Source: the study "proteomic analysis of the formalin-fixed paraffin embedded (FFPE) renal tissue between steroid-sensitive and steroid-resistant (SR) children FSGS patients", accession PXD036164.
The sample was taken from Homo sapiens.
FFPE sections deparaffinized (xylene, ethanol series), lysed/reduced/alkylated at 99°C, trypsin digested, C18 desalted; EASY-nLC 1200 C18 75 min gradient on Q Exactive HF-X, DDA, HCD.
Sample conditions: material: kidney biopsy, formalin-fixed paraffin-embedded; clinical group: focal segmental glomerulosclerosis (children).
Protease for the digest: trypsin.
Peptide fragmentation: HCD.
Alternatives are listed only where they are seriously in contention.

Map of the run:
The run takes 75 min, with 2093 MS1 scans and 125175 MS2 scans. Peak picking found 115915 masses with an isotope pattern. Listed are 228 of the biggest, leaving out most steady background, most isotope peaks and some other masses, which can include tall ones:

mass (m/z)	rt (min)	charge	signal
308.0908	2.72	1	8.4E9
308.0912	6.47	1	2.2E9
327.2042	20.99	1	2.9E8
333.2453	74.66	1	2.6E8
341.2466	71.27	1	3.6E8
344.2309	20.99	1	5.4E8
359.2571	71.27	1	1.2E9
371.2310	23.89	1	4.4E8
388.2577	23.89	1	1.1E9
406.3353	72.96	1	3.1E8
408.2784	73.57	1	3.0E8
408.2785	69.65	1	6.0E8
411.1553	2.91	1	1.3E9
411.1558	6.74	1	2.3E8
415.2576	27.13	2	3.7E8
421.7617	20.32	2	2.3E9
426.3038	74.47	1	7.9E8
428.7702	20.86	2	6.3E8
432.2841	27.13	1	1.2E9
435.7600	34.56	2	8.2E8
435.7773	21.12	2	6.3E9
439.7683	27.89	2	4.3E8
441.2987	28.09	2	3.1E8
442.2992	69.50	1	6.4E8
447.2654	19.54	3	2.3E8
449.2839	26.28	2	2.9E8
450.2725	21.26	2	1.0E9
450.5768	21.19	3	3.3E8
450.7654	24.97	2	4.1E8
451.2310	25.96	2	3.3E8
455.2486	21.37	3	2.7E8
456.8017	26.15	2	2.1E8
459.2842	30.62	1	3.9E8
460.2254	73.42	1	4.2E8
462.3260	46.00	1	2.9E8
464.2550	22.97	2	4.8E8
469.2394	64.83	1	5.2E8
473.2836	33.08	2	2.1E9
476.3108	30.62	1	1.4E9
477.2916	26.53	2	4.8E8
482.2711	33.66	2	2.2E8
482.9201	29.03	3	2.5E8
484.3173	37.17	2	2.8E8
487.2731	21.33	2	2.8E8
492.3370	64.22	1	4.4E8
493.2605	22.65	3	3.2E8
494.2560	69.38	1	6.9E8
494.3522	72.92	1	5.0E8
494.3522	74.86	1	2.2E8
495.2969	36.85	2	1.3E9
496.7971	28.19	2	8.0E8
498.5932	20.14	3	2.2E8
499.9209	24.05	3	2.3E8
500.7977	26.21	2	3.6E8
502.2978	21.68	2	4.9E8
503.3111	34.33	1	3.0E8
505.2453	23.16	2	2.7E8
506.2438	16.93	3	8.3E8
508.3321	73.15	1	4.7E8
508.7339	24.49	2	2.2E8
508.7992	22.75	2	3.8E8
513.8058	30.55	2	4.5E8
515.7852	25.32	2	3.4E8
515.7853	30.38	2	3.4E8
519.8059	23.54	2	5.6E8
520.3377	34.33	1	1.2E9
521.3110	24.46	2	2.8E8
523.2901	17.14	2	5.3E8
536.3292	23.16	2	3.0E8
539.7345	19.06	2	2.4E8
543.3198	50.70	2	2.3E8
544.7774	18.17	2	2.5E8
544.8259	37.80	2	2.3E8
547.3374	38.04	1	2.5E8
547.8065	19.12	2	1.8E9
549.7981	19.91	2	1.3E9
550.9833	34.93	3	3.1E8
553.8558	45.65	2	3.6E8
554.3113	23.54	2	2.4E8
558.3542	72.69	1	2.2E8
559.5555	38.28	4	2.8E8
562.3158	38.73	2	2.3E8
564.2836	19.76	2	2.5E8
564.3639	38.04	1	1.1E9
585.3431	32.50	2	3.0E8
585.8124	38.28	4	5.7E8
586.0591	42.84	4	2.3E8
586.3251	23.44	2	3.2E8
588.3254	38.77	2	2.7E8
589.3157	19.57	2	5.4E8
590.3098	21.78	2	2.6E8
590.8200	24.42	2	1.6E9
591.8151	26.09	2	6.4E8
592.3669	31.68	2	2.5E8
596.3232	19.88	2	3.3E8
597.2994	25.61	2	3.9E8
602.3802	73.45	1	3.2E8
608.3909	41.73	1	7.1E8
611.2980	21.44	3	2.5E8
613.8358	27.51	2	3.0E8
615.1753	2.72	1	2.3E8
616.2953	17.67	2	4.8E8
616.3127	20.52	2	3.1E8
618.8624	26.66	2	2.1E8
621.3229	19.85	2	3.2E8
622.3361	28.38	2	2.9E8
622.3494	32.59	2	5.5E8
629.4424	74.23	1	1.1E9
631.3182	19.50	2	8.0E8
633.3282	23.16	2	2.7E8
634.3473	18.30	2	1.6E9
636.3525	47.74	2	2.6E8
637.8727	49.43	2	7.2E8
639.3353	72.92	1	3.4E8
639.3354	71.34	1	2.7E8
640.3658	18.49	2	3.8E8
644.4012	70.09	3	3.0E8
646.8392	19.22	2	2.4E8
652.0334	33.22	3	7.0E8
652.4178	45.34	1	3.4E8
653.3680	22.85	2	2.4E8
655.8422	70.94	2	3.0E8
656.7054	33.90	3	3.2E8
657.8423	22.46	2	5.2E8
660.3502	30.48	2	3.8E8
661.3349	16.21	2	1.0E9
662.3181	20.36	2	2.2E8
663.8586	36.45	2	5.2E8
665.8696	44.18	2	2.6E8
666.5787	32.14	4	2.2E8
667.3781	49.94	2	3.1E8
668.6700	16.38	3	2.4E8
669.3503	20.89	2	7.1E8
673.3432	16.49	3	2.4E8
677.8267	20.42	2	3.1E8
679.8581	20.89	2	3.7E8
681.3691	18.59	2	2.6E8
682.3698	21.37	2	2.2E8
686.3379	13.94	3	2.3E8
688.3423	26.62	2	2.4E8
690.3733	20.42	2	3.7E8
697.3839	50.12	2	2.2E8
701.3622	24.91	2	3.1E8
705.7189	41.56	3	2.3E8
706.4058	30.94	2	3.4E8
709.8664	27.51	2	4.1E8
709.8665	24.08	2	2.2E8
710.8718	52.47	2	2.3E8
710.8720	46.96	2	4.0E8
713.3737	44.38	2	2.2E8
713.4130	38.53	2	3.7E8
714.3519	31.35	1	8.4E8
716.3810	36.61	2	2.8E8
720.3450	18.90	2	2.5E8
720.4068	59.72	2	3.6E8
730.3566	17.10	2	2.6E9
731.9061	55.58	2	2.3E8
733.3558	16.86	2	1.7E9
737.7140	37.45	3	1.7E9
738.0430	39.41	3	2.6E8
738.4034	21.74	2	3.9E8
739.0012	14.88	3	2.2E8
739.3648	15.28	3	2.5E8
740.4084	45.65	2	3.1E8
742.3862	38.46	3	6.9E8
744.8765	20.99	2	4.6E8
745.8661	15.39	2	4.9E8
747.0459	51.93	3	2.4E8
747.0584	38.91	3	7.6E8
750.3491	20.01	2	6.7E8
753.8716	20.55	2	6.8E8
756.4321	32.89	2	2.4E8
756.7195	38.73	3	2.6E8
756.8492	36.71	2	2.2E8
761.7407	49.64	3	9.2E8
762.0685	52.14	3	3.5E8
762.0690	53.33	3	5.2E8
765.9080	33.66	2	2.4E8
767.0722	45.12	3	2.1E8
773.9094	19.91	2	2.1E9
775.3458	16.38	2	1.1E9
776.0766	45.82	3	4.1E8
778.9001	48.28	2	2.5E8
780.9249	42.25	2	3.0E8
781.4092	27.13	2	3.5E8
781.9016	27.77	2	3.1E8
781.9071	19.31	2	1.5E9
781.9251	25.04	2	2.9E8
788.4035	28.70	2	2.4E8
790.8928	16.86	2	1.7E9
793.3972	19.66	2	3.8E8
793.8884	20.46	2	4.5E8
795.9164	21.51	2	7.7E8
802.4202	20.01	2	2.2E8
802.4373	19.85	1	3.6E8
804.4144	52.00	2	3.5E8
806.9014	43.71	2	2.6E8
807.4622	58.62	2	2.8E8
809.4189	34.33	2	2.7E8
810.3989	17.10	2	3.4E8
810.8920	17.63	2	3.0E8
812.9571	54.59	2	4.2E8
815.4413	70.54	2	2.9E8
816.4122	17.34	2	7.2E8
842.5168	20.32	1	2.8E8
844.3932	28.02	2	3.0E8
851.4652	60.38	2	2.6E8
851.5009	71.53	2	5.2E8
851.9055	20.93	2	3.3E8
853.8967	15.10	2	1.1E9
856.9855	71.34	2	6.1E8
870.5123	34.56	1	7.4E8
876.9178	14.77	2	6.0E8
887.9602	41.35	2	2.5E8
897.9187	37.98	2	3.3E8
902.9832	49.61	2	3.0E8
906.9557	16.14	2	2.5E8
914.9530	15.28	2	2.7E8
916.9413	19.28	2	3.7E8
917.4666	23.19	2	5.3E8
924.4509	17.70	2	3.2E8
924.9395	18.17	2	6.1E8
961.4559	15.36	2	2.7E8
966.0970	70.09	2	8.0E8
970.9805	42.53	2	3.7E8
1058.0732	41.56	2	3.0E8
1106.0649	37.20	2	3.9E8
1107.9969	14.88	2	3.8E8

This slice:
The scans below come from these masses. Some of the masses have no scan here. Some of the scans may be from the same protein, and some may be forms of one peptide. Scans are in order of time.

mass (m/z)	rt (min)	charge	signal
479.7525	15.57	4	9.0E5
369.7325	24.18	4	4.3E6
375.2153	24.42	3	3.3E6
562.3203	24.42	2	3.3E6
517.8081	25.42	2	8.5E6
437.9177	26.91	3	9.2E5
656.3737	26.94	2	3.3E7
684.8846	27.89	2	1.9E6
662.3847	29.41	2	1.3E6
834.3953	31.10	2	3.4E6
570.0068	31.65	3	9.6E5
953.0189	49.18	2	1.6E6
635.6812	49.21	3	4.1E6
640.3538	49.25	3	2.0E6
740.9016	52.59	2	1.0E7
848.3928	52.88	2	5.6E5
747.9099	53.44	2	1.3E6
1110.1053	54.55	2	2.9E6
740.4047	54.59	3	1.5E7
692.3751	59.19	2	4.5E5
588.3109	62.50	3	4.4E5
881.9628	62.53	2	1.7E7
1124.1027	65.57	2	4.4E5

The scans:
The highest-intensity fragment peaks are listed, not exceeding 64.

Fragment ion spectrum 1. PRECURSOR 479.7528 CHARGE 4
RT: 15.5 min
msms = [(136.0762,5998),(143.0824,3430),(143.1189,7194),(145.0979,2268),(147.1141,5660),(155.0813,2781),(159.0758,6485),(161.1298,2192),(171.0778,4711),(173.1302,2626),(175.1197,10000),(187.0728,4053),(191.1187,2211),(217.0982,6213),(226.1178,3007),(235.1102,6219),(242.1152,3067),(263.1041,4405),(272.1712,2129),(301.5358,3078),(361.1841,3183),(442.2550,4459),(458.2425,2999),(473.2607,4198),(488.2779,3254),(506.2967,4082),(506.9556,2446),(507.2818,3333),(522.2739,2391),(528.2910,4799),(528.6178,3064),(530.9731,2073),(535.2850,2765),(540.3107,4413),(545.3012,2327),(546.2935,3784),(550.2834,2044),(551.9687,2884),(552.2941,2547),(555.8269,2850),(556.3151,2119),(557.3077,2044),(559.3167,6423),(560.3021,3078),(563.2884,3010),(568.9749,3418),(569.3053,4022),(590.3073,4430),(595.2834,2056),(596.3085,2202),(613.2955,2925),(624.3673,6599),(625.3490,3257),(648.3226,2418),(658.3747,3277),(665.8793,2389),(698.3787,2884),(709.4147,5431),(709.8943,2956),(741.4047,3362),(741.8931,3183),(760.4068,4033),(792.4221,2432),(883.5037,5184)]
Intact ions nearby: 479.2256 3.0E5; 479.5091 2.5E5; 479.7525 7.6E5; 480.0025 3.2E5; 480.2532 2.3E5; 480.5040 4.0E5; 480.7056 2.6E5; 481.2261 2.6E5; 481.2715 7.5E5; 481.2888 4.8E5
Marked peaks: -
Best hit: none found

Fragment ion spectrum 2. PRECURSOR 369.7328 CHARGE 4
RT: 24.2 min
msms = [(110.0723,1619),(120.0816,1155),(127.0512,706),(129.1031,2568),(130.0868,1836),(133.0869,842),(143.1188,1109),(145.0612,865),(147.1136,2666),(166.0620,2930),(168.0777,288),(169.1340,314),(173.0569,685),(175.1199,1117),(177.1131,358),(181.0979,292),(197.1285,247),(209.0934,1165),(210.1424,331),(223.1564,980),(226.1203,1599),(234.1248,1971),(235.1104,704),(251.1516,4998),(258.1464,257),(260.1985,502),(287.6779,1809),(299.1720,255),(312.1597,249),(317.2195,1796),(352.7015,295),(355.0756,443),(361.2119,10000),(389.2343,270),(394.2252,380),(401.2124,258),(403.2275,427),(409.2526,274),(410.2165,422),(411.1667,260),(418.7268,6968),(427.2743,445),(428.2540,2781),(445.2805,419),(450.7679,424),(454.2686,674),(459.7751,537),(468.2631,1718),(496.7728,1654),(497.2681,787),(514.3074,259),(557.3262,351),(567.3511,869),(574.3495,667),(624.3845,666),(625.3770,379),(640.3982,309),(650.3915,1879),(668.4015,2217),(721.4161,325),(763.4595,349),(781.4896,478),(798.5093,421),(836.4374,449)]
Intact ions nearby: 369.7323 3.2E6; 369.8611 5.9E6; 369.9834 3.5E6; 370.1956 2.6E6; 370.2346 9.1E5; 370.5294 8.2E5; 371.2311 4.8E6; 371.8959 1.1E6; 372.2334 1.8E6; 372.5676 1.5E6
Marked peaks: -
Best hit: no confident match

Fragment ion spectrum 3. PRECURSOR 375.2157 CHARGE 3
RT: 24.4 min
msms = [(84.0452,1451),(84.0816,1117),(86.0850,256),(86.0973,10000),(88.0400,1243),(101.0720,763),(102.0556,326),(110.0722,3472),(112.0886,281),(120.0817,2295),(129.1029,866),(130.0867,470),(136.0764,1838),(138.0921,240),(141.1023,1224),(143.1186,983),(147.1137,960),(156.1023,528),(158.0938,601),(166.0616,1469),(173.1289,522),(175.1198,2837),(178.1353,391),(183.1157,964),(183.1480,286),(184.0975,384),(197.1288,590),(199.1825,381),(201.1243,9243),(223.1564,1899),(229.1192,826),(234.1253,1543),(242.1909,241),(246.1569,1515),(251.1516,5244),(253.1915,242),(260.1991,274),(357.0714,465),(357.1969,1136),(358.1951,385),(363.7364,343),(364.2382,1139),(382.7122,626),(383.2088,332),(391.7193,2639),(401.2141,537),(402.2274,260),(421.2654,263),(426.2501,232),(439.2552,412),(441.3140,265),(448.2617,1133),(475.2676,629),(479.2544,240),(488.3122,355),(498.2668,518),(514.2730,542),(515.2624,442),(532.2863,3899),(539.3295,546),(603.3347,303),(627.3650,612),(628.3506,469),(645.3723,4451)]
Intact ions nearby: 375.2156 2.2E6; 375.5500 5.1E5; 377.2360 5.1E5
Marked peaks:
immonium L/I: 86.0973
a2+: 201.1243
int. LH: 251.1516
y6+: 645.3723
y5+: 532.2863
immonium H: 110.0722
y1+: 175.1198
y7++: 391.7193
int. LH-CO: 223.1564
y2+: 246.1569
immonium Q-NH3: 84.0452
a1+: 88.0400
int. LLH: 364.2382
y8++: 448.2617
b2+: 229.1192
immonium Q: 101.0720
y4+: 475.2676
y7-H2O++: 382.7122
y6-H2O+: 627.3650
y1-NH3+: 158.0938
y5-H2O+: 514.2730
y6-NH3+: 628.3506
y5-NH3+: 515.2624
y8-H2O++: 439.2552
y7-NH3++: 383.2088
immonium R-NH3: 112.0886
Best hit: DLLHIGTQAR
Confidence: 99%
Source protein: 5-oxoprolinase (OPLAH, O14841)

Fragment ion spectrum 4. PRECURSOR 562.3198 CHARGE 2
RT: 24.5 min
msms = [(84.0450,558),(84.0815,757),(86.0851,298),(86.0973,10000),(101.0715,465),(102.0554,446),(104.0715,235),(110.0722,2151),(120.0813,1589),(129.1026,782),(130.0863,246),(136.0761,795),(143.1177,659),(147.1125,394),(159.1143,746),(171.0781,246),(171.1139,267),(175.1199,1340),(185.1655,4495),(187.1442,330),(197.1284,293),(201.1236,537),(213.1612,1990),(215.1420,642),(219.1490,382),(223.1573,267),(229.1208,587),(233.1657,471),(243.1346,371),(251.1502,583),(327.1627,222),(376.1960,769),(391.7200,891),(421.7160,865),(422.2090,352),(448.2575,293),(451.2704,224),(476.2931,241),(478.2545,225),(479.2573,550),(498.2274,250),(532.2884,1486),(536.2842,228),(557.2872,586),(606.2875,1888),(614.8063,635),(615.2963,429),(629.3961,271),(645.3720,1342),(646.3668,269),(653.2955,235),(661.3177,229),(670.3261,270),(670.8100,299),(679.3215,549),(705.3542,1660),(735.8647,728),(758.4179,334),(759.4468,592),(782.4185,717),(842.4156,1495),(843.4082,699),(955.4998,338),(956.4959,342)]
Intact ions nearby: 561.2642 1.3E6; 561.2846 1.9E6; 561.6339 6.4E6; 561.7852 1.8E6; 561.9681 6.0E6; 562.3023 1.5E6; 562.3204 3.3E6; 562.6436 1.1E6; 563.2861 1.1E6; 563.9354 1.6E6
Same neutral mass as scan 3, at another charge and at about the same time. Shared peaks include scan 3's b2+, y1+, y5+, y6+, y7++ and y8++.
Marked peaks:
immonium L/I: 86.0973
immonium H: 110.0722
y5+: 532.2884
y6+: 645.3720
y1+: 175.1199
y7++: 391.7200
y7+: 782.4185
b2+: 229.1208
immonium Q-NH3: 84.0450
b4+: 479.2573
a2+: 201.1236
immonium Q: 101.0715
y8++: 448.2575
a4+: 451.2704
Best hit: DLLHIGTQAR
Confidence: 95%
Source protein: 5-oxoprolinase (OPLAH, O14841)

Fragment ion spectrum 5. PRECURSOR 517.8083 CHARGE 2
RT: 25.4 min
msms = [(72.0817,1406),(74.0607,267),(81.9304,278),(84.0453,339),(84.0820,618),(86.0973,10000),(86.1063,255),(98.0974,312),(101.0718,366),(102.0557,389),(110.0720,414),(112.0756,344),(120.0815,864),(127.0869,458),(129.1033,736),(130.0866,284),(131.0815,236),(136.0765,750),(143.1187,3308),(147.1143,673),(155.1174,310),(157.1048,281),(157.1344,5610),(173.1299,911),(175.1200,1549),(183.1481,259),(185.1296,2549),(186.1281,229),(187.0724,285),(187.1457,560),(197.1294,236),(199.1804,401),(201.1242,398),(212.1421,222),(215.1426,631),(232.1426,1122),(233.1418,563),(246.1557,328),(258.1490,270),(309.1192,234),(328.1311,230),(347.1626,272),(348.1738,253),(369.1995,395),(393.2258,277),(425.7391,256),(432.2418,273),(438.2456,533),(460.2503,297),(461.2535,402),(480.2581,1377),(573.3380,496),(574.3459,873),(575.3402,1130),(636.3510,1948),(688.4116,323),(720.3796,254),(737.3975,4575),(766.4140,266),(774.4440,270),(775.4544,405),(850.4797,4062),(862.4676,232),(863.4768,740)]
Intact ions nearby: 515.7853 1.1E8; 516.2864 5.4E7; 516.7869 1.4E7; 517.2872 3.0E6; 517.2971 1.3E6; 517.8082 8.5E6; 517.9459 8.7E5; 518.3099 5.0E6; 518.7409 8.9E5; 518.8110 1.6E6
Marked peaks:
immonium L/I: 86.0973
a2+: 157.1344
y6+: 737.3975
y7+: 850.4797
b2+: 185.1296
y5+: 636.3510
y1+: 175.1200
y4+: 480.2581
immonium F: 120.0815
y6++: 369.1995
y2+: 246.1557
y3+: 393.2258
immonium T: 74.0607
y7++: 425.7391
y6-NH3+: 720.3796
Best hit: AIITK(fo)SFAR
Confidence: 90%
Source protein: Aconitate hydratase, mitochondrial (ACO2, Q99798)

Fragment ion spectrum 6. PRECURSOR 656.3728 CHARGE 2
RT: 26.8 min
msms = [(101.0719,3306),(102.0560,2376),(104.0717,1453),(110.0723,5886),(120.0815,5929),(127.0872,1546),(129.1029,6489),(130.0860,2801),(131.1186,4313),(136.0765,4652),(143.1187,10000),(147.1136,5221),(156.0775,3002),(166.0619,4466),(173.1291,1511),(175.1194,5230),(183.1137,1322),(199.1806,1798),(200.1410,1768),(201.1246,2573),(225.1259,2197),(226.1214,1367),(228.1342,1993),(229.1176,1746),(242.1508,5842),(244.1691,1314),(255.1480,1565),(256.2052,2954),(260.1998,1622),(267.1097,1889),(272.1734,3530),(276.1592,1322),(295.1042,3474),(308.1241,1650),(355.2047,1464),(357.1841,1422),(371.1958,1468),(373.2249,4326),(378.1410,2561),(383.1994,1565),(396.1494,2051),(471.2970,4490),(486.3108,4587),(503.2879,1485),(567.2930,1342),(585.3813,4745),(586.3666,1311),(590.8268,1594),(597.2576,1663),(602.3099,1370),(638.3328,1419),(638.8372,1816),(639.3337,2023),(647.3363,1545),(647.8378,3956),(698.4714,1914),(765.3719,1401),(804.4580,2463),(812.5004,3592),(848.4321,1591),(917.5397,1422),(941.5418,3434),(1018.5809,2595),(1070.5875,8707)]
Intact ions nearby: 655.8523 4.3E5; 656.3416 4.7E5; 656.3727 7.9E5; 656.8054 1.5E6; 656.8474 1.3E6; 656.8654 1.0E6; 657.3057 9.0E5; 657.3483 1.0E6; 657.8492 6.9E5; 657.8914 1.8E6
Marked peaks:
y9+: 1070.5875
b2+: 242.1508
y1+: 175.1194
y5+: 585.3813
y4+: 486.3108
y3+: 373.2249
y7+: 812.5004
y2+: 272.1734
y8+: 941.5418
immonium Q: 101.0719
immonium E: 102.0560
b2-NH3+: 225.1259
b5-NH3+: 597.2576
y10-H2O++: 590.8268
y2-NH3+: 255.1480
b3+: 371.1958
y3-H2O+: 355.2047
Best hit: LQEENLVITPR
Confidence: 99%
Source protein: Villin-1 (VIL1, P09327)

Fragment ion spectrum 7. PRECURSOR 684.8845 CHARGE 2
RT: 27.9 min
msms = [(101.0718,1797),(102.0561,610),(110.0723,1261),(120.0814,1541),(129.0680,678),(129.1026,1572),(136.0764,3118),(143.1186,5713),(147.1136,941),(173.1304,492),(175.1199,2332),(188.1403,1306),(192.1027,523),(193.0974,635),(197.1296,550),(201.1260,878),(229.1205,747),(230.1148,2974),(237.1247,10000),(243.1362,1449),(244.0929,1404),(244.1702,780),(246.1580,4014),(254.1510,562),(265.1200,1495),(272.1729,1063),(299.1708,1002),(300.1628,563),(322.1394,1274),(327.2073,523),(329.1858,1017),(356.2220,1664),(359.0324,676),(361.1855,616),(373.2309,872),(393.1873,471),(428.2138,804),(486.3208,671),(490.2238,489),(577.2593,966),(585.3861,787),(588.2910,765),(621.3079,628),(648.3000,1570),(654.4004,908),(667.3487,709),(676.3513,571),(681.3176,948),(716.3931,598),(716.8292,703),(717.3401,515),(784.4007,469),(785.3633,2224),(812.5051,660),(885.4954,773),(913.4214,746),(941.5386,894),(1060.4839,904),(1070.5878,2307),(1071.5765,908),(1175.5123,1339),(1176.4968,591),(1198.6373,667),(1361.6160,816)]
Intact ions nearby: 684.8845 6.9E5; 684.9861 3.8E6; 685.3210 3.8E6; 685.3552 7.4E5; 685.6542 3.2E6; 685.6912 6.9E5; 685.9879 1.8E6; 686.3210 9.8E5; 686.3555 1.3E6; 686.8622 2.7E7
Compared with scan 6, this peptide measures about 57.02 Da heavier. The peaks in common include scan 6's y1+, y2+, y7+, y8+ and y9+. Shifted by that mass: scan 6's b2+ to 299.1708, b3+ to 428.2138.
Marked peaks:
a1+: 143.1186
y1+: 175.1199
y9+: 1070.5878
immonium Q: 101.0718
y2+: 272.1729
b2+: 299.1708
y8+: 941.5386
b3+: 428.2138
y10+: 1198.6373
y7+: 812.5051
immonium E: 102.0561
precursor-NH3++: 676.3513
Best hit: (cam)-LQEENLVITPR
Confidence: 75%
Lower-ranked matches: another sequence or form (confidence 25%)
Source protein: Villin-1 (VIL1, P09327), if the peptide is right

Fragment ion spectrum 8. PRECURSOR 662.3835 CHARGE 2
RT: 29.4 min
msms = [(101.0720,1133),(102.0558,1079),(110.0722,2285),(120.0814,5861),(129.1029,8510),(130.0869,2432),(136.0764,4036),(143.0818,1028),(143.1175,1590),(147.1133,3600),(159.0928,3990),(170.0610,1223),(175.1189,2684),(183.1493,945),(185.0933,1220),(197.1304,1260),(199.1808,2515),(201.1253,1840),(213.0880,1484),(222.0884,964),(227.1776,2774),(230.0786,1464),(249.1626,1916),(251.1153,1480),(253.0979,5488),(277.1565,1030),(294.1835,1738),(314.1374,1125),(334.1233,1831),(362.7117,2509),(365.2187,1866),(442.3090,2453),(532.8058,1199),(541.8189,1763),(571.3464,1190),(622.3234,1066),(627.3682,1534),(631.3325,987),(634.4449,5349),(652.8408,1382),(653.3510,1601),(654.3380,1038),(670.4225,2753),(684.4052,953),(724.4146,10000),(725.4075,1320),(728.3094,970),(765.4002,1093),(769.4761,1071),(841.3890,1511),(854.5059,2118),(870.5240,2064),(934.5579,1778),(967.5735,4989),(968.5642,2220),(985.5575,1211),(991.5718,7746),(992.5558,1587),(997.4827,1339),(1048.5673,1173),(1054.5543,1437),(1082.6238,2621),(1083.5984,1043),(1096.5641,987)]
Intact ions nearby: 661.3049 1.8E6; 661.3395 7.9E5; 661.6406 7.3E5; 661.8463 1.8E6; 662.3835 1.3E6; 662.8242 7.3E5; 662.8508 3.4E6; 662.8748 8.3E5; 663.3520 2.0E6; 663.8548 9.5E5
Marked peaks:
y1-H2O+: 129.1029
y1+: 147.1133
y6+: 670.4225
y10+: 1082.6238
y1-NH3+: 130.0869
y8+: 870.5240
y10++: 541.8189
y9+: 985.5575
y10-H2O++: 532.8058
y5+: 571.3464
y7+: 769.4761
b7+: 654.3380
b2+: 143.0818
Best hit: AAVPDTVVE(me)PALK
Confidence: 45%
Lower-ranked matches: another sequence or form (confidence 55%)
Source protein: Villin-1 (VIL1, P09327), if the peptide is right

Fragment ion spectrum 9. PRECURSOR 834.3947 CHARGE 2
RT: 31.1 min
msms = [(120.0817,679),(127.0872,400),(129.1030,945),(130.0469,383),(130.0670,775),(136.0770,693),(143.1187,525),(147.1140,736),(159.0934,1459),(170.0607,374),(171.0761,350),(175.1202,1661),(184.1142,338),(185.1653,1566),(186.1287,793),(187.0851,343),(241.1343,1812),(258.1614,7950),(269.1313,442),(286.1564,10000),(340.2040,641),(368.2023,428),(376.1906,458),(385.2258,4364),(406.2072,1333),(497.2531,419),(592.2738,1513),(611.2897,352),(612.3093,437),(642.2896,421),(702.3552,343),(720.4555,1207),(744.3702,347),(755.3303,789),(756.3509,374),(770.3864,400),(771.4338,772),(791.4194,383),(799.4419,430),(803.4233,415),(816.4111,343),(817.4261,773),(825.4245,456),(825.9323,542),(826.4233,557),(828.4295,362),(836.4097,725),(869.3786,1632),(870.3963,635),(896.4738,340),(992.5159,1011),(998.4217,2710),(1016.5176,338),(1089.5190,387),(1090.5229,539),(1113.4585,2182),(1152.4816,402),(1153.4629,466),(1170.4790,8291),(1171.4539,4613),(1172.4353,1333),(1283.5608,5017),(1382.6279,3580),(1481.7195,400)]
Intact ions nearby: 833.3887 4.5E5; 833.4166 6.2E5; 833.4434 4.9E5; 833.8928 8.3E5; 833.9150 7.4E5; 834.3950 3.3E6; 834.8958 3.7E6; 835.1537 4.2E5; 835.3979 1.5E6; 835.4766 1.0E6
Marked peaks:
b2+: 286.1564
y11+: 1170.4790
a2+: 258.1614
y12+: 1283.5608
b3+: 385.2258
y13+: 1382.6279
y9+: 998.4217
y10+: 1113.4585
y1+: 175.1202
y8+: 869.3786
y6+: 592.2738
immonium W: 159.0934
y4+: 406.2072
y7+: 755.3303
immonium Y: 136.0770
y11-NH3+: 1153.4629
y12++: 642.2896
Best hit: WVVIGDENYGEGSSR
Confidence: 99%
Source protein: Aconitate hydratase, mitochondrial (ACO2, Q99798)

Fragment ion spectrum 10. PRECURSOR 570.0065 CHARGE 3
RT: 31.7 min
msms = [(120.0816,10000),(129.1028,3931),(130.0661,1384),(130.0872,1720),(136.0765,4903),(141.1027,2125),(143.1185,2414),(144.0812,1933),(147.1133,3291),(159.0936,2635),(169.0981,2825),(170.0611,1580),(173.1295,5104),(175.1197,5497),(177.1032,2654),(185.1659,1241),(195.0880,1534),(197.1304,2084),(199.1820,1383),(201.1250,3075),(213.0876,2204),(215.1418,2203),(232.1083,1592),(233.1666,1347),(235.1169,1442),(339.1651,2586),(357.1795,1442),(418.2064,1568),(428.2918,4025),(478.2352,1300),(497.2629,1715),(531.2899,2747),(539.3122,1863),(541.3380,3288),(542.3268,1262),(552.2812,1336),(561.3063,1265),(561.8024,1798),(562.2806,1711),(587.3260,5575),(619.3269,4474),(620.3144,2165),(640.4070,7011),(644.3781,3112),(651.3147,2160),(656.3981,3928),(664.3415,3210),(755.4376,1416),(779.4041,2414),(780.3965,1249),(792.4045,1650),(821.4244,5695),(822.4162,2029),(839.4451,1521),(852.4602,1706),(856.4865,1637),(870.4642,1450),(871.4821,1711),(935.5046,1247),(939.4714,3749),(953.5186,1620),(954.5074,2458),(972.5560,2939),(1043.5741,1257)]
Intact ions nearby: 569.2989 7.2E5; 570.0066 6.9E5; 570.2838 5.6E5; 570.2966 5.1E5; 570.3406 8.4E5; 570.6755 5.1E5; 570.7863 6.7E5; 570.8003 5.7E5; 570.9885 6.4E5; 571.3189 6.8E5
Marked peaks:
b6+: 640.4070
y4+: 428.2918
y1-H2O+: 129.1028
y6+: 656.3981
y1+: 147.1133
b5+: 541.3380
y9-NH3+: 954.5074
a2+: 215.1418
y5-H2O+: 539.3122
y1-NH3+: 130.0872
b9+: 953.5186
Best hit: ELK(me2)AAVPDTVVEPALK
Confidence: 35%
Lower-ranked matches: another sequence or form (confidence 65%)
Source protein: Villin-1 (VIL1, P09327), if the peptide is right

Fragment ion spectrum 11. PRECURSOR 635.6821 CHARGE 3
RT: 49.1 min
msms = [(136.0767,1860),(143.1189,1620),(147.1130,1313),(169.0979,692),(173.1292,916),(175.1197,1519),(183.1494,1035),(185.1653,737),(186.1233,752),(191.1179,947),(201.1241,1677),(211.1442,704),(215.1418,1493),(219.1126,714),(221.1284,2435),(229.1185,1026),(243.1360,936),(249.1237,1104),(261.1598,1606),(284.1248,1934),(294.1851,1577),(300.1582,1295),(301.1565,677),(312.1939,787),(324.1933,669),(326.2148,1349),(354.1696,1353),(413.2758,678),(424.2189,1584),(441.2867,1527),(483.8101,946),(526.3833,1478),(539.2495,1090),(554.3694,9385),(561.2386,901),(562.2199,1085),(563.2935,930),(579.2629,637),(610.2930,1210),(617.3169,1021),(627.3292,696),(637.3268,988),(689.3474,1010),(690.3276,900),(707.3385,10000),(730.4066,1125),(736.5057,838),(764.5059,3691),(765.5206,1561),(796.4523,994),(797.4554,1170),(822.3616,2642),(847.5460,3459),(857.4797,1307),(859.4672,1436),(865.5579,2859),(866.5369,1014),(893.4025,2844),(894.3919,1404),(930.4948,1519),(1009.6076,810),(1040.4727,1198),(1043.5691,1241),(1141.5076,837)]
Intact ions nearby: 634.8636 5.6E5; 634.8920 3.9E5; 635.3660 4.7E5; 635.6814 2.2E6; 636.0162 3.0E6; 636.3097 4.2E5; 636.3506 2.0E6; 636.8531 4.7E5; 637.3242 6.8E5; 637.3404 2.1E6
Marked peaks:
y6+: 707.3385
b5+: 554.3694
b7+: 764.5059
b8-H2O+: 847.5460
b8+: 865.5579
y8+: 893.4025
y7+: 822.3616
int. TF-CO: 221.1284
int. ADP: 284.1248
immonium Y: 136.0767
y2+: 261.1598
y3+: 424.2189
int. PLT-H2O: 294.1851
b4+: 441.2867
int. LT: 215.1418
y6++: 354.1696
b6++: 326.2148
y1+: 147.1130
y5+: 610.2930
y9+: 1040.4727
int. TF: 249.1237
y4+: 539.2495
int. LP-CO: 183.1494
int. FA-CO: 191.1179
a7+: 736.5057
y10+: 1141.5076
int. PLT: 312.1939
int. FA: 219.1126
int. LP: 211.1442
int. PA: 169.0979
Best hit: K(me)QGLLPLTFADPADYNK
Confidence: 90%
Source protein: Aconitate hydratase, mitochondrial (ACO2, Q99798)

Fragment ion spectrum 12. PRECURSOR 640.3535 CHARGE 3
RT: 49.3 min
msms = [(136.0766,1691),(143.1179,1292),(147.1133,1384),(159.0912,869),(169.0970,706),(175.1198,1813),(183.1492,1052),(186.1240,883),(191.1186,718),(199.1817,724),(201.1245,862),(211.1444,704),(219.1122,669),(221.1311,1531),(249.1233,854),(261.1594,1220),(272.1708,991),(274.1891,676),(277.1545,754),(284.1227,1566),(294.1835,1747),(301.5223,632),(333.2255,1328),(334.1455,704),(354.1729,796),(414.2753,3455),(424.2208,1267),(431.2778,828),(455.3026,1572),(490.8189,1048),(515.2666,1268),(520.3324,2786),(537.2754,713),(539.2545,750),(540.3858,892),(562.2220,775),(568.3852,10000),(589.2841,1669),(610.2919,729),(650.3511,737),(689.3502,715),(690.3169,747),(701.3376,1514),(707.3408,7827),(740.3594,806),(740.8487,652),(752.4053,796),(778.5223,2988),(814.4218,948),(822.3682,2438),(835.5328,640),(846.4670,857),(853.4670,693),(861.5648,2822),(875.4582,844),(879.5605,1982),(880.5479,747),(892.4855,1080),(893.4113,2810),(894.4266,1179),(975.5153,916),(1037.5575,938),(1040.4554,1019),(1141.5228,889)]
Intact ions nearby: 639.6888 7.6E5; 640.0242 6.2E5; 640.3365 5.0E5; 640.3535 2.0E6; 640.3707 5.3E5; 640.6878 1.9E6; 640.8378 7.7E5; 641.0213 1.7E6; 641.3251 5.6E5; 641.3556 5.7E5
Compared with scan 11, the neutral mass is about 14.01 Da heavier. The peaks in common include that scan's y4+, y5+, y6+, y6++, y7+, y8+, y9+ and y10+. Shifted by that mass, divided by the ion's charge: that scan's b4+ to 455.3026, b5+ to 568.3852, b6++ to 333.2255, b7+ to 778.5223, b8+ to 879.5605.
Marked peaks:
b5+: 568.3852
y6+: 707.3408
b7+: 778.5223
b8-H2O+: 861.5648
y8+: 893.4113
y7+: 822.3682
b8+: 879.5605
immonium Y: 136.0766
b4+: 455.3026
int. TF-CO: 221.1311
y1+: 147.1133
b6++: 333.2255
y3+: 424.2208
y2+: 261.1594
int. LP-CO: 183.1492
y9+: 1040.4554
y10+: 1141.5228
int. TF: 249.1233
b8-H2O++: 431.2778
y6++: 354.1729
y4+: 539.2545
y6-NH3+: 690.3169
y5+: 610.2919
int. FA-CO: 191.1186
int. PA: 169.0970
int. LP: 211.1444
int. FA: 219.1122
Best hit: K(me2)QGLLPLTFADPADYNK
Confidence: 85%
Lower-ranked matches: another sequence or form (confidence 15%)
Source protein: Aconitate hydratase, mitochondrial (ACO2, Q99798)

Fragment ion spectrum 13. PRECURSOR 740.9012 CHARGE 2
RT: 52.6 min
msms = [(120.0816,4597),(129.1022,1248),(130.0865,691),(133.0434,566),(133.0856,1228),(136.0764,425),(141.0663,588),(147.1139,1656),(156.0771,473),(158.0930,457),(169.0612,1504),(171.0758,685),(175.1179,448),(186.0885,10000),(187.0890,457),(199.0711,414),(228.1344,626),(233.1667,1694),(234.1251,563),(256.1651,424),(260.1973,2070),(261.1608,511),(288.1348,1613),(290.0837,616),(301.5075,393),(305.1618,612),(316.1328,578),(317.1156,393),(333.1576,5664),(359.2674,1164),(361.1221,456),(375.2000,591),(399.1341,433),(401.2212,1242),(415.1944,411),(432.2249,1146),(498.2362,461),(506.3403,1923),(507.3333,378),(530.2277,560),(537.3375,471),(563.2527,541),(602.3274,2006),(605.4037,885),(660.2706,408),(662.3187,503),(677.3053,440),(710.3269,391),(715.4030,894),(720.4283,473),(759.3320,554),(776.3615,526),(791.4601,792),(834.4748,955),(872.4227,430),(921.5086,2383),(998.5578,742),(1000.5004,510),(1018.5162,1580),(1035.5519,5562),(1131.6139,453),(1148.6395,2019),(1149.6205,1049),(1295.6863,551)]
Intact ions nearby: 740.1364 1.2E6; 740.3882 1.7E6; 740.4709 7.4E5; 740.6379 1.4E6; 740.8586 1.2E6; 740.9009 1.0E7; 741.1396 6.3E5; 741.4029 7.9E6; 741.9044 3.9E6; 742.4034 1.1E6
Marked peaks:
b2+: 186.0885
b3+: 333.1576
y9+: 1035.5519
immonium F: 120.0816
y8+: 921.5086
y2+: 260.1973
y10+: 1148.6395
y4+: 506.3403
int. FL-CO: 233.1667
y1+: 147.1139
y9-NH3+: 1018.5162
b2-NH3+: 169.0612
y1-H2O+: 129.1022
y3+: 359.2674
y7+: 834.4748
y5+: 605.4037
y1-NH3+: 130.0865
int. LN: 228.1344
a3+: 305.1618
b3-NH3+: 316.1328
int. FL: 261.1608
y6+: 720.4283
a2+: 158.0930
y10-NH3+: 1131.6139
Best hit: ANFLNSNDVFVLK
Confidence: 99%
Source protein: Villin-1 (VIL1, P09327)

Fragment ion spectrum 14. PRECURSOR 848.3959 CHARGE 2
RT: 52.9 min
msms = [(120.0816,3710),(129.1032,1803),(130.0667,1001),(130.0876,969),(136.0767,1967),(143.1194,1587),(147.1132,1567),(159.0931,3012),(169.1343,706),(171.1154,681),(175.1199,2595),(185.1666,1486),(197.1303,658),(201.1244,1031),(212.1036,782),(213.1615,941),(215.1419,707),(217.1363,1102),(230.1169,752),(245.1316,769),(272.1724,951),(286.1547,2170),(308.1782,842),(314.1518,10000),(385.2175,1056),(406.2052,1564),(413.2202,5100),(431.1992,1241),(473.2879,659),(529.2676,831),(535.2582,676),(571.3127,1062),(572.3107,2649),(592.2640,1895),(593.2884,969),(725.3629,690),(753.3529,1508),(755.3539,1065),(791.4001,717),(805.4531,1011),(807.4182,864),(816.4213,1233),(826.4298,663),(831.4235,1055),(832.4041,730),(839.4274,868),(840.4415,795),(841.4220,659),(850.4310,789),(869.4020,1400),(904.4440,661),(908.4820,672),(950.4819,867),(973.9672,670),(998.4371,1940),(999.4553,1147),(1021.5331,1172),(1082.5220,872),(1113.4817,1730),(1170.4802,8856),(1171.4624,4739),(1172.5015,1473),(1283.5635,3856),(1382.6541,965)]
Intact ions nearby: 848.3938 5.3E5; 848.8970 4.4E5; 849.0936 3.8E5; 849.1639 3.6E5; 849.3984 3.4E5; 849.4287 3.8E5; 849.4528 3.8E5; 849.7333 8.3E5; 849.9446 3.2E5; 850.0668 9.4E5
Relative to scan 9, this peptide measures about 28.00 Da heavier. Shared peaks include that scan's y1+, y4+, y6+, y9+, y11+ and y12+. Moved by the same mass: that scan's b2+ to 314.1518, b3+ to 413.2202.
Marked peaks:
b2+: 314.1518
y11+: 1170.4802
b3+: 413.2202
y12+: 1283.5635
immonium W: 159.0931
y1+: 175.1199
a2+: 286.1547
immonium Y: 136.0767
y9+: 998.4371
y6+: 592.2640
int. IG-CO: 143.1194
y4+: 406.2052
int. VI-CO: 185.1666
a3+: 385.2175
int. VI: 213.1615
int. IG: 171.1154
y5+: 535.2582
Best hit: (fo)-WVVIGDENYGEGSSR
Confidence: 90%
Source protein: Aconitate hydratase, mitochondrial (ACO2, Q99798)

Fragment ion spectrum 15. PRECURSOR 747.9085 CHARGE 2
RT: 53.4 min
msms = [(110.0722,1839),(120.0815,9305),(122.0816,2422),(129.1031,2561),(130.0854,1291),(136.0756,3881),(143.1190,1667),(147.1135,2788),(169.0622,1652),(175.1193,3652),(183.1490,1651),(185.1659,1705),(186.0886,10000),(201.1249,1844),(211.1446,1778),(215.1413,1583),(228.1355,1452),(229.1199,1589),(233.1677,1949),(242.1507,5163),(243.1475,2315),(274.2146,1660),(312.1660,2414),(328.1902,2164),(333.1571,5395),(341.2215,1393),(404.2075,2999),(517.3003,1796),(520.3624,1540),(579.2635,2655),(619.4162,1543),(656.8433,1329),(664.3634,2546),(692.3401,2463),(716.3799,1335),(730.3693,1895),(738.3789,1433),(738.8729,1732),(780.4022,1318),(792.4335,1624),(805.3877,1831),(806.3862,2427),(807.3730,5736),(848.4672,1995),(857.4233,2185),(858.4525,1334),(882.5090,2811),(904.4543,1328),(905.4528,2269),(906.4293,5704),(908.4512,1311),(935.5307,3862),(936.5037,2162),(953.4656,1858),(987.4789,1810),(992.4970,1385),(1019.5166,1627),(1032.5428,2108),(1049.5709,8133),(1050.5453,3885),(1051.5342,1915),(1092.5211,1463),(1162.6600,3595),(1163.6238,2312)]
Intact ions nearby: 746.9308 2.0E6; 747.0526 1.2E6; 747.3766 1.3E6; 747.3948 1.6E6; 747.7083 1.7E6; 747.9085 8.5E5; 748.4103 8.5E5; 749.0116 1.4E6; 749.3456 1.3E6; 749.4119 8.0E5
Marked peaks: -
Best hit: no reliable match

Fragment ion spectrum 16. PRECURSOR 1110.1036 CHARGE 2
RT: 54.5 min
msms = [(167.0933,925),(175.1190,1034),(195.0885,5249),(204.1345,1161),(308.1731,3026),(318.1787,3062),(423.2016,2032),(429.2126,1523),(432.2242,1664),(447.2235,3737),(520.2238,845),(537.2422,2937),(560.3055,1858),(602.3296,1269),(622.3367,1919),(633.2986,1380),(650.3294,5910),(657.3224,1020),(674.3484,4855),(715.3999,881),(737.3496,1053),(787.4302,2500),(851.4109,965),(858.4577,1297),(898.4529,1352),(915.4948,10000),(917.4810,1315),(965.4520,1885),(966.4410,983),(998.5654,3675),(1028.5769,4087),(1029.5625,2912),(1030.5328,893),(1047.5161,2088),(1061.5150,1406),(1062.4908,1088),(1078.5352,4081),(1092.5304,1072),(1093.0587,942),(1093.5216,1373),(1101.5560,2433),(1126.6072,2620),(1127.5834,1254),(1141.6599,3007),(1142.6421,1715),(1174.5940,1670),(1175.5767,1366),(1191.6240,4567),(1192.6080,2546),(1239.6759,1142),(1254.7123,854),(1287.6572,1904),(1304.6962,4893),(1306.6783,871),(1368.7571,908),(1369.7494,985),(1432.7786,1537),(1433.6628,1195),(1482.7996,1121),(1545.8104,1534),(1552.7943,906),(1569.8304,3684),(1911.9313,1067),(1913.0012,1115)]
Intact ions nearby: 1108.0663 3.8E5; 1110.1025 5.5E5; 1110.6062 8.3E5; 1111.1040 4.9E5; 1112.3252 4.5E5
Marked peaks:
y9+: 915.4948
b6+: 650.3294
b2+: 195.0885
b12+: 1304.6962
y6+: 674.3484
b11+: 1191.6240
y10+: 1028.5769
b10+: 1078.5352
y4+: 447.2235
y15+: 1569.8304
y3+: 318.1787
b3+: 308.1731
y11+: 1141.6599
b5+: 537.2422
y7+: 787.4302
b4+: 423.2016
a6+: 622.3367
b12-NH3+: 1287.6572
b9+: 965.4520
y5+: 560.3055
b11-NH3+: 1174.5940
b14+: 1432.7786
b15+: 1545.8104
y4-H2O+: 429.2126
b10-NH3+: 1061.5150
b6-NH3+: 633.2986
y9-NH3+: 898.4529
y8+: 858.4577
y2+: 204.1345
y14+: 1482.7996
b7+: 737.3496
y6-NH3+: 657.3224
b8+: 851.4109
a2+: 167.0933
b5-NH3+: 520.2238
Best hit: GHLDNISNNLLIGAINIENGK
Confidence: 99%
Source protein: Aconitate hydratase, mitochondrial (ACO2, Q99798)

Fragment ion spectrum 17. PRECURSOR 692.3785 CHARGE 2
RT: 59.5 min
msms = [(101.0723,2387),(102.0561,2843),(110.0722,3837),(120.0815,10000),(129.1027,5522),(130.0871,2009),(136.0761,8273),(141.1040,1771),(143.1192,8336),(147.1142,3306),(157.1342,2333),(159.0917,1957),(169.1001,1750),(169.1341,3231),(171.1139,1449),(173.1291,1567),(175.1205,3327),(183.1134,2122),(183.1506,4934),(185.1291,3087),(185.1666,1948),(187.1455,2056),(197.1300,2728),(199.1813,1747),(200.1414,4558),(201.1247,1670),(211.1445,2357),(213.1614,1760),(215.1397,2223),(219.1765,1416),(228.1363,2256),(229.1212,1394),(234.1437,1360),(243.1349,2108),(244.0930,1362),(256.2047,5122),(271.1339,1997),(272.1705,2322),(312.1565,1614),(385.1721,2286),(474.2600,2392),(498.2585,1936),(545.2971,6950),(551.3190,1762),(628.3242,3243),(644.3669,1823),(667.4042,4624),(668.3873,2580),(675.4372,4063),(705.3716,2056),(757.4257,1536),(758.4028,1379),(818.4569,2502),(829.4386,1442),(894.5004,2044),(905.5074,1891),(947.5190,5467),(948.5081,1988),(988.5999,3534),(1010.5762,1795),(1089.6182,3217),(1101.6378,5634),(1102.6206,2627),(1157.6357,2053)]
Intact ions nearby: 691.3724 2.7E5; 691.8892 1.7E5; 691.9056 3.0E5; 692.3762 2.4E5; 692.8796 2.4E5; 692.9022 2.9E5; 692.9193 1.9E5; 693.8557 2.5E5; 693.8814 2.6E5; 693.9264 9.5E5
Marked peaks:
y5+: 545.2971
y1-H2O+: 129.1027
y1+: 147.1142
immonium E: 102.0561
b3+: 385.1721
a2+: 243.1349
y1-NH3+: 130.0871
b2+: 271.1339
b4+: 498.2585
y6+: 644.3669
y2+: 234.1437
Best hit: (fo)-IENLELVPVDSK
Confidence: 40%
Lower-ranked matches: another sequence or form (confidence 60%)
Source protein: Villin-1 (VIL1, P09327), if the peptide is right

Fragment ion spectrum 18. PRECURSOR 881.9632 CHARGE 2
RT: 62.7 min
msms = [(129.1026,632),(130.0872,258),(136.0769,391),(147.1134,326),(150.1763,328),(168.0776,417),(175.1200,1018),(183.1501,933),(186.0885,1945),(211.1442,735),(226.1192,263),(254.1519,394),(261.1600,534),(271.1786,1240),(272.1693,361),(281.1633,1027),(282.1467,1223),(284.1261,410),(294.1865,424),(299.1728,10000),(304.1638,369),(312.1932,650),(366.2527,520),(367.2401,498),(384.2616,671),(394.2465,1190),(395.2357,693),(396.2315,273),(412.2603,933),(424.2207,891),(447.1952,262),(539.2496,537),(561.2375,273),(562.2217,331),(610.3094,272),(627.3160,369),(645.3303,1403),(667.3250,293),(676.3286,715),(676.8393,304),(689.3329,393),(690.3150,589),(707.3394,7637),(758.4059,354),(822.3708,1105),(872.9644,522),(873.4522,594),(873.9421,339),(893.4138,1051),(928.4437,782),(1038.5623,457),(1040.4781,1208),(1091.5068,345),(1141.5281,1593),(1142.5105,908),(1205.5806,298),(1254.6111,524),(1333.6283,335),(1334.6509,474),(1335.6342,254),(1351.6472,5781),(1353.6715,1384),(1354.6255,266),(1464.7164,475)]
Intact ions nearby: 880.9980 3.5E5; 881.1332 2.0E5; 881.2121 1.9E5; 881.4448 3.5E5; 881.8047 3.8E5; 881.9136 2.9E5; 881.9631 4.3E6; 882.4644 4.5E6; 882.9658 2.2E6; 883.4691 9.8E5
Against scan 11, the neutral mass is about 142.11 Da lighter. Recurring here: scan 11's y2+, y3+, y4+, y6+, y7+, y8+, y9+ and y10+. Shifted by that mass: scan 11's b4+ to 299.1728 (b3+ here), b5+ to 412.2603 (b4+ here).
Marked peaks:
b3+: 299.1728
y6+: 707.3394
y12+: 1351.6472
b2+: 186.0885
y10+: 1141.5281
int. PLTFAD: 645.3303
a3+: 271.1786
b3-NH3+: 282.1467
y9+: 1040.4781
b4-H2O+: 394.2465
y7+: 822.3708
y8+: 893.4138
b3-H2O+: 281.1633
int. LP-CO: 183.1501
b4+: 412.2603
y3+: 424.2207
int. LP: 211.1442
y12++: 676.3286
b4-NH3+: 395.2357
a4+: 384.2616
int. PLT: 312.1932
y1-H2O+: 129.1026
precursor-NH3++: 873.4522
y6-NH3+: 690.3150
y4+: 539.2496
y2+: 261.1600
y11+: 1254.6111
precursor-H2O++: 872.9644
y13+: 1464.7164
y12-NH3+: 1334.6509
b10-H2O+: 1038.5623
b2-H2O+: 168.0776
int. ADP: 284.1261
y6-H2O+: 689.3329
immonium Y: 136.0769
y12-H2O+: 1333.6283
y1+: 147.1134
y12-H2O++: 667.3250
int. PADYN: 561.2375
y1-NH3+: 130.0872
Best hit: QGLLPLTFADPADYNK
Confidence: 99%
Source protein: Aconitate hydratase, mitochondrial (ACO2, Q99798)

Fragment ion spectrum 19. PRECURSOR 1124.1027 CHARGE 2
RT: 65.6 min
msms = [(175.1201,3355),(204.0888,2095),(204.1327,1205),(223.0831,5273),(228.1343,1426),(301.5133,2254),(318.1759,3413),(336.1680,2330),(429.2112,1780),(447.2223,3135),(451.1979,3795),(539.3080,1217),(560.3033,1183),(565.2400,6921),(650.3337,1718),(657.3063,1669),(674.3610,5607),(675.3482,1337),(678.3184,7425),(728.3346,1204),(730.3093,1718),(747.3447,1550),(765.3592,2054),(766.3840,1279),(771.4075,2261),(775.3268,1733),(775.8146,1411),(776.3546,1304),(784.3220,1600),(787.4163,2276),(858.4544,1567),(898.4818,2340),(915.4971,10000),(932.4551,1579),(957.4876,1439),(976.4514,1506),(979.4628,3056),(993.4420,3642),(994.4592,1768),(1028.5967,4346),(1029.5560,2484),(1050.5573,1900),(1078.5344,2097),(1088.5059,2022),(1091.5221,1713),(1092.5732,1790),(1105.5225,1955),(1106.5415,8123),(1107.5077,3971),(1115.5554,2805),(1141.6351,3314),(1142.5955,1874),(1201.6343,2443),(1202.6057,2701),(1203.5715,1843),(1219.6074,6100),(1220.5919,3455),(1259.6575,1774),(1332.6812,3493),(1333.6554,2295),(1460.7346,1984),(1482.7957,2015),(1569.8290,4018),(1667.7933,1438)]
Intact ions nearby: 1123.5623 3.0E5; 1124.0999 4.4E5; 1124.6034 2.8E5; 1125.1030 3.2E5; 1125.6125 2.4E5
Compared with scan 16, the neutral mass is about 28.00 Da heavier. The peaks in common include scan 16's y3+, y4+, y5+, y7+, y8+, y9+, y11+ and y15+. Shifted by that mass: that scan's b2+ to 223.0831, b3+ to 336.1680, b4+ to 451.1979, b5+ to 565.2400, b6+ to 678.3184.
Marked peaks:
y9+: 915.4971
b10+: 1106.5415
b6+: 678.3184
b5+: 565.2400
b11+: 1219.6074
b2+: 223.0831
y15+: 1569.8290
b4+: 451.1979
b9+: 993.4420
b12+: 1332.6812
y3+: 318.1759
y11+: 1141.6351
y4+: 447.2223
precursor-NH3++: 1115.5554
b3+: 336.1680
y7+: 787.4163
a10+: 1078.5344
b7+: 765.3592
b10-H2O+: 1088.5059
b14+: 1460.7346
y4-H2O+: 429.2112
y8+: 858.4544
b7-H2O+: 747.3447
int. NI: 228.1343
y2+: 204.1327
y5+: 560.3033
Best hit: (fo)-GHLDNISNNLLIGAINIENGK
Confidence: 85%
Lower-ranked matches: another sequence or form (confidence 15%)
Source protein: Aconitate hydratase, mitochondrial (ACO2, Q99798)

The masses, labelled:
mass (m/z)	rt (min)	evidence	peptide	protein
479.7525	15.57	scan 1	unknown	-
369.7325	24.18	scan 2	unknown	-
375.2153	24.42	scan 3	DLLHIGTQAR	OPLAH
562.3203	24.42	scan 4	DLLHIGTQAR	OPLAH
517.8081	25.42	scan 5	AIITK(fo)SFAR	ACO2
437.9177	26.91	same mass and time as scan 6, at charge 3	LQEENLVITPR	VIL1
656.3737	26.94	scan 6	LQEENLVITPR	VIL1
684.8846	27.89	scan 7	(cam)-LQEENLVITPR (uncertain)	VIL1, if the peptide is right
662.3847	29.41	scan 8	AAVPDTVVE(me)PALK (only a guess)	VIL1, if the peptide is right
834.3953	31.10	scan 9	WVVIGDENYGEGSSR	ACO2
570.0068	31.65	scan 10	ELK(me2)AAVPDTVVEPALK (only a guess)	VIL1, if the peptide is right
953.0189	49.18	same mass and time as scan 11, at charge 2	K(me)QGLLPLTFADPADYNK	ACO2
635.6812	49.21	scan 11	K(me)QGLLPLTFADPADYNK	ACO2
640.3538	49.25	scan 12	K(me2)QGLLPLTFADPADYNK	ACO2
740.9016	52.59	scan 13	ANFLNSNDVFVLK	VIL1
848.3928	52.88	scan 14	(fo)-WVVIGDENYGEGSSR	ACO2
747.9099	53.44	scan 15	unknown	-
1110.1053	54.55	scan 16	GHLDNISNNLLIGAINIENGK	ACO2
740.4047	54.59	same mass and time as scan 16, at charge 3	GHLDNISNNLLIGAINIENGK	ACO2
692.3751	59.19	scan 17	(fo)-IENLELVPVDSK (only a guess)	VIL1, if the peptide is right
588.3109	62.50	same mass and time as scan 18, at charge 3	QGLLPLTFADPADYNK	ACO2
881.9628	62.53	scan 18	QGLLPLTFADPADYNK	ACO2
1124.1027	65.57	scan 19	(fo)-GHLDNISNNLLIGAINIENGK	ACO2

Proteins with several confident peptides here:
- Scans 5, 9, 11, 12, 14, 16, 18 and 19: 5 peptides of Aconitate hydratase, mitochondrial (ACO2, Q99798). These scans cover residues 608-628, 657-671, 685-693 and 701-717 of its 780 residues.
- Scans 6 and 13: 2 peptides of Villin-1 (VIL1, P09327). These scans cover residues 537-549 and 610-620 of its 827 residues. Scans 7, 8, 10 and 17 may belong here too.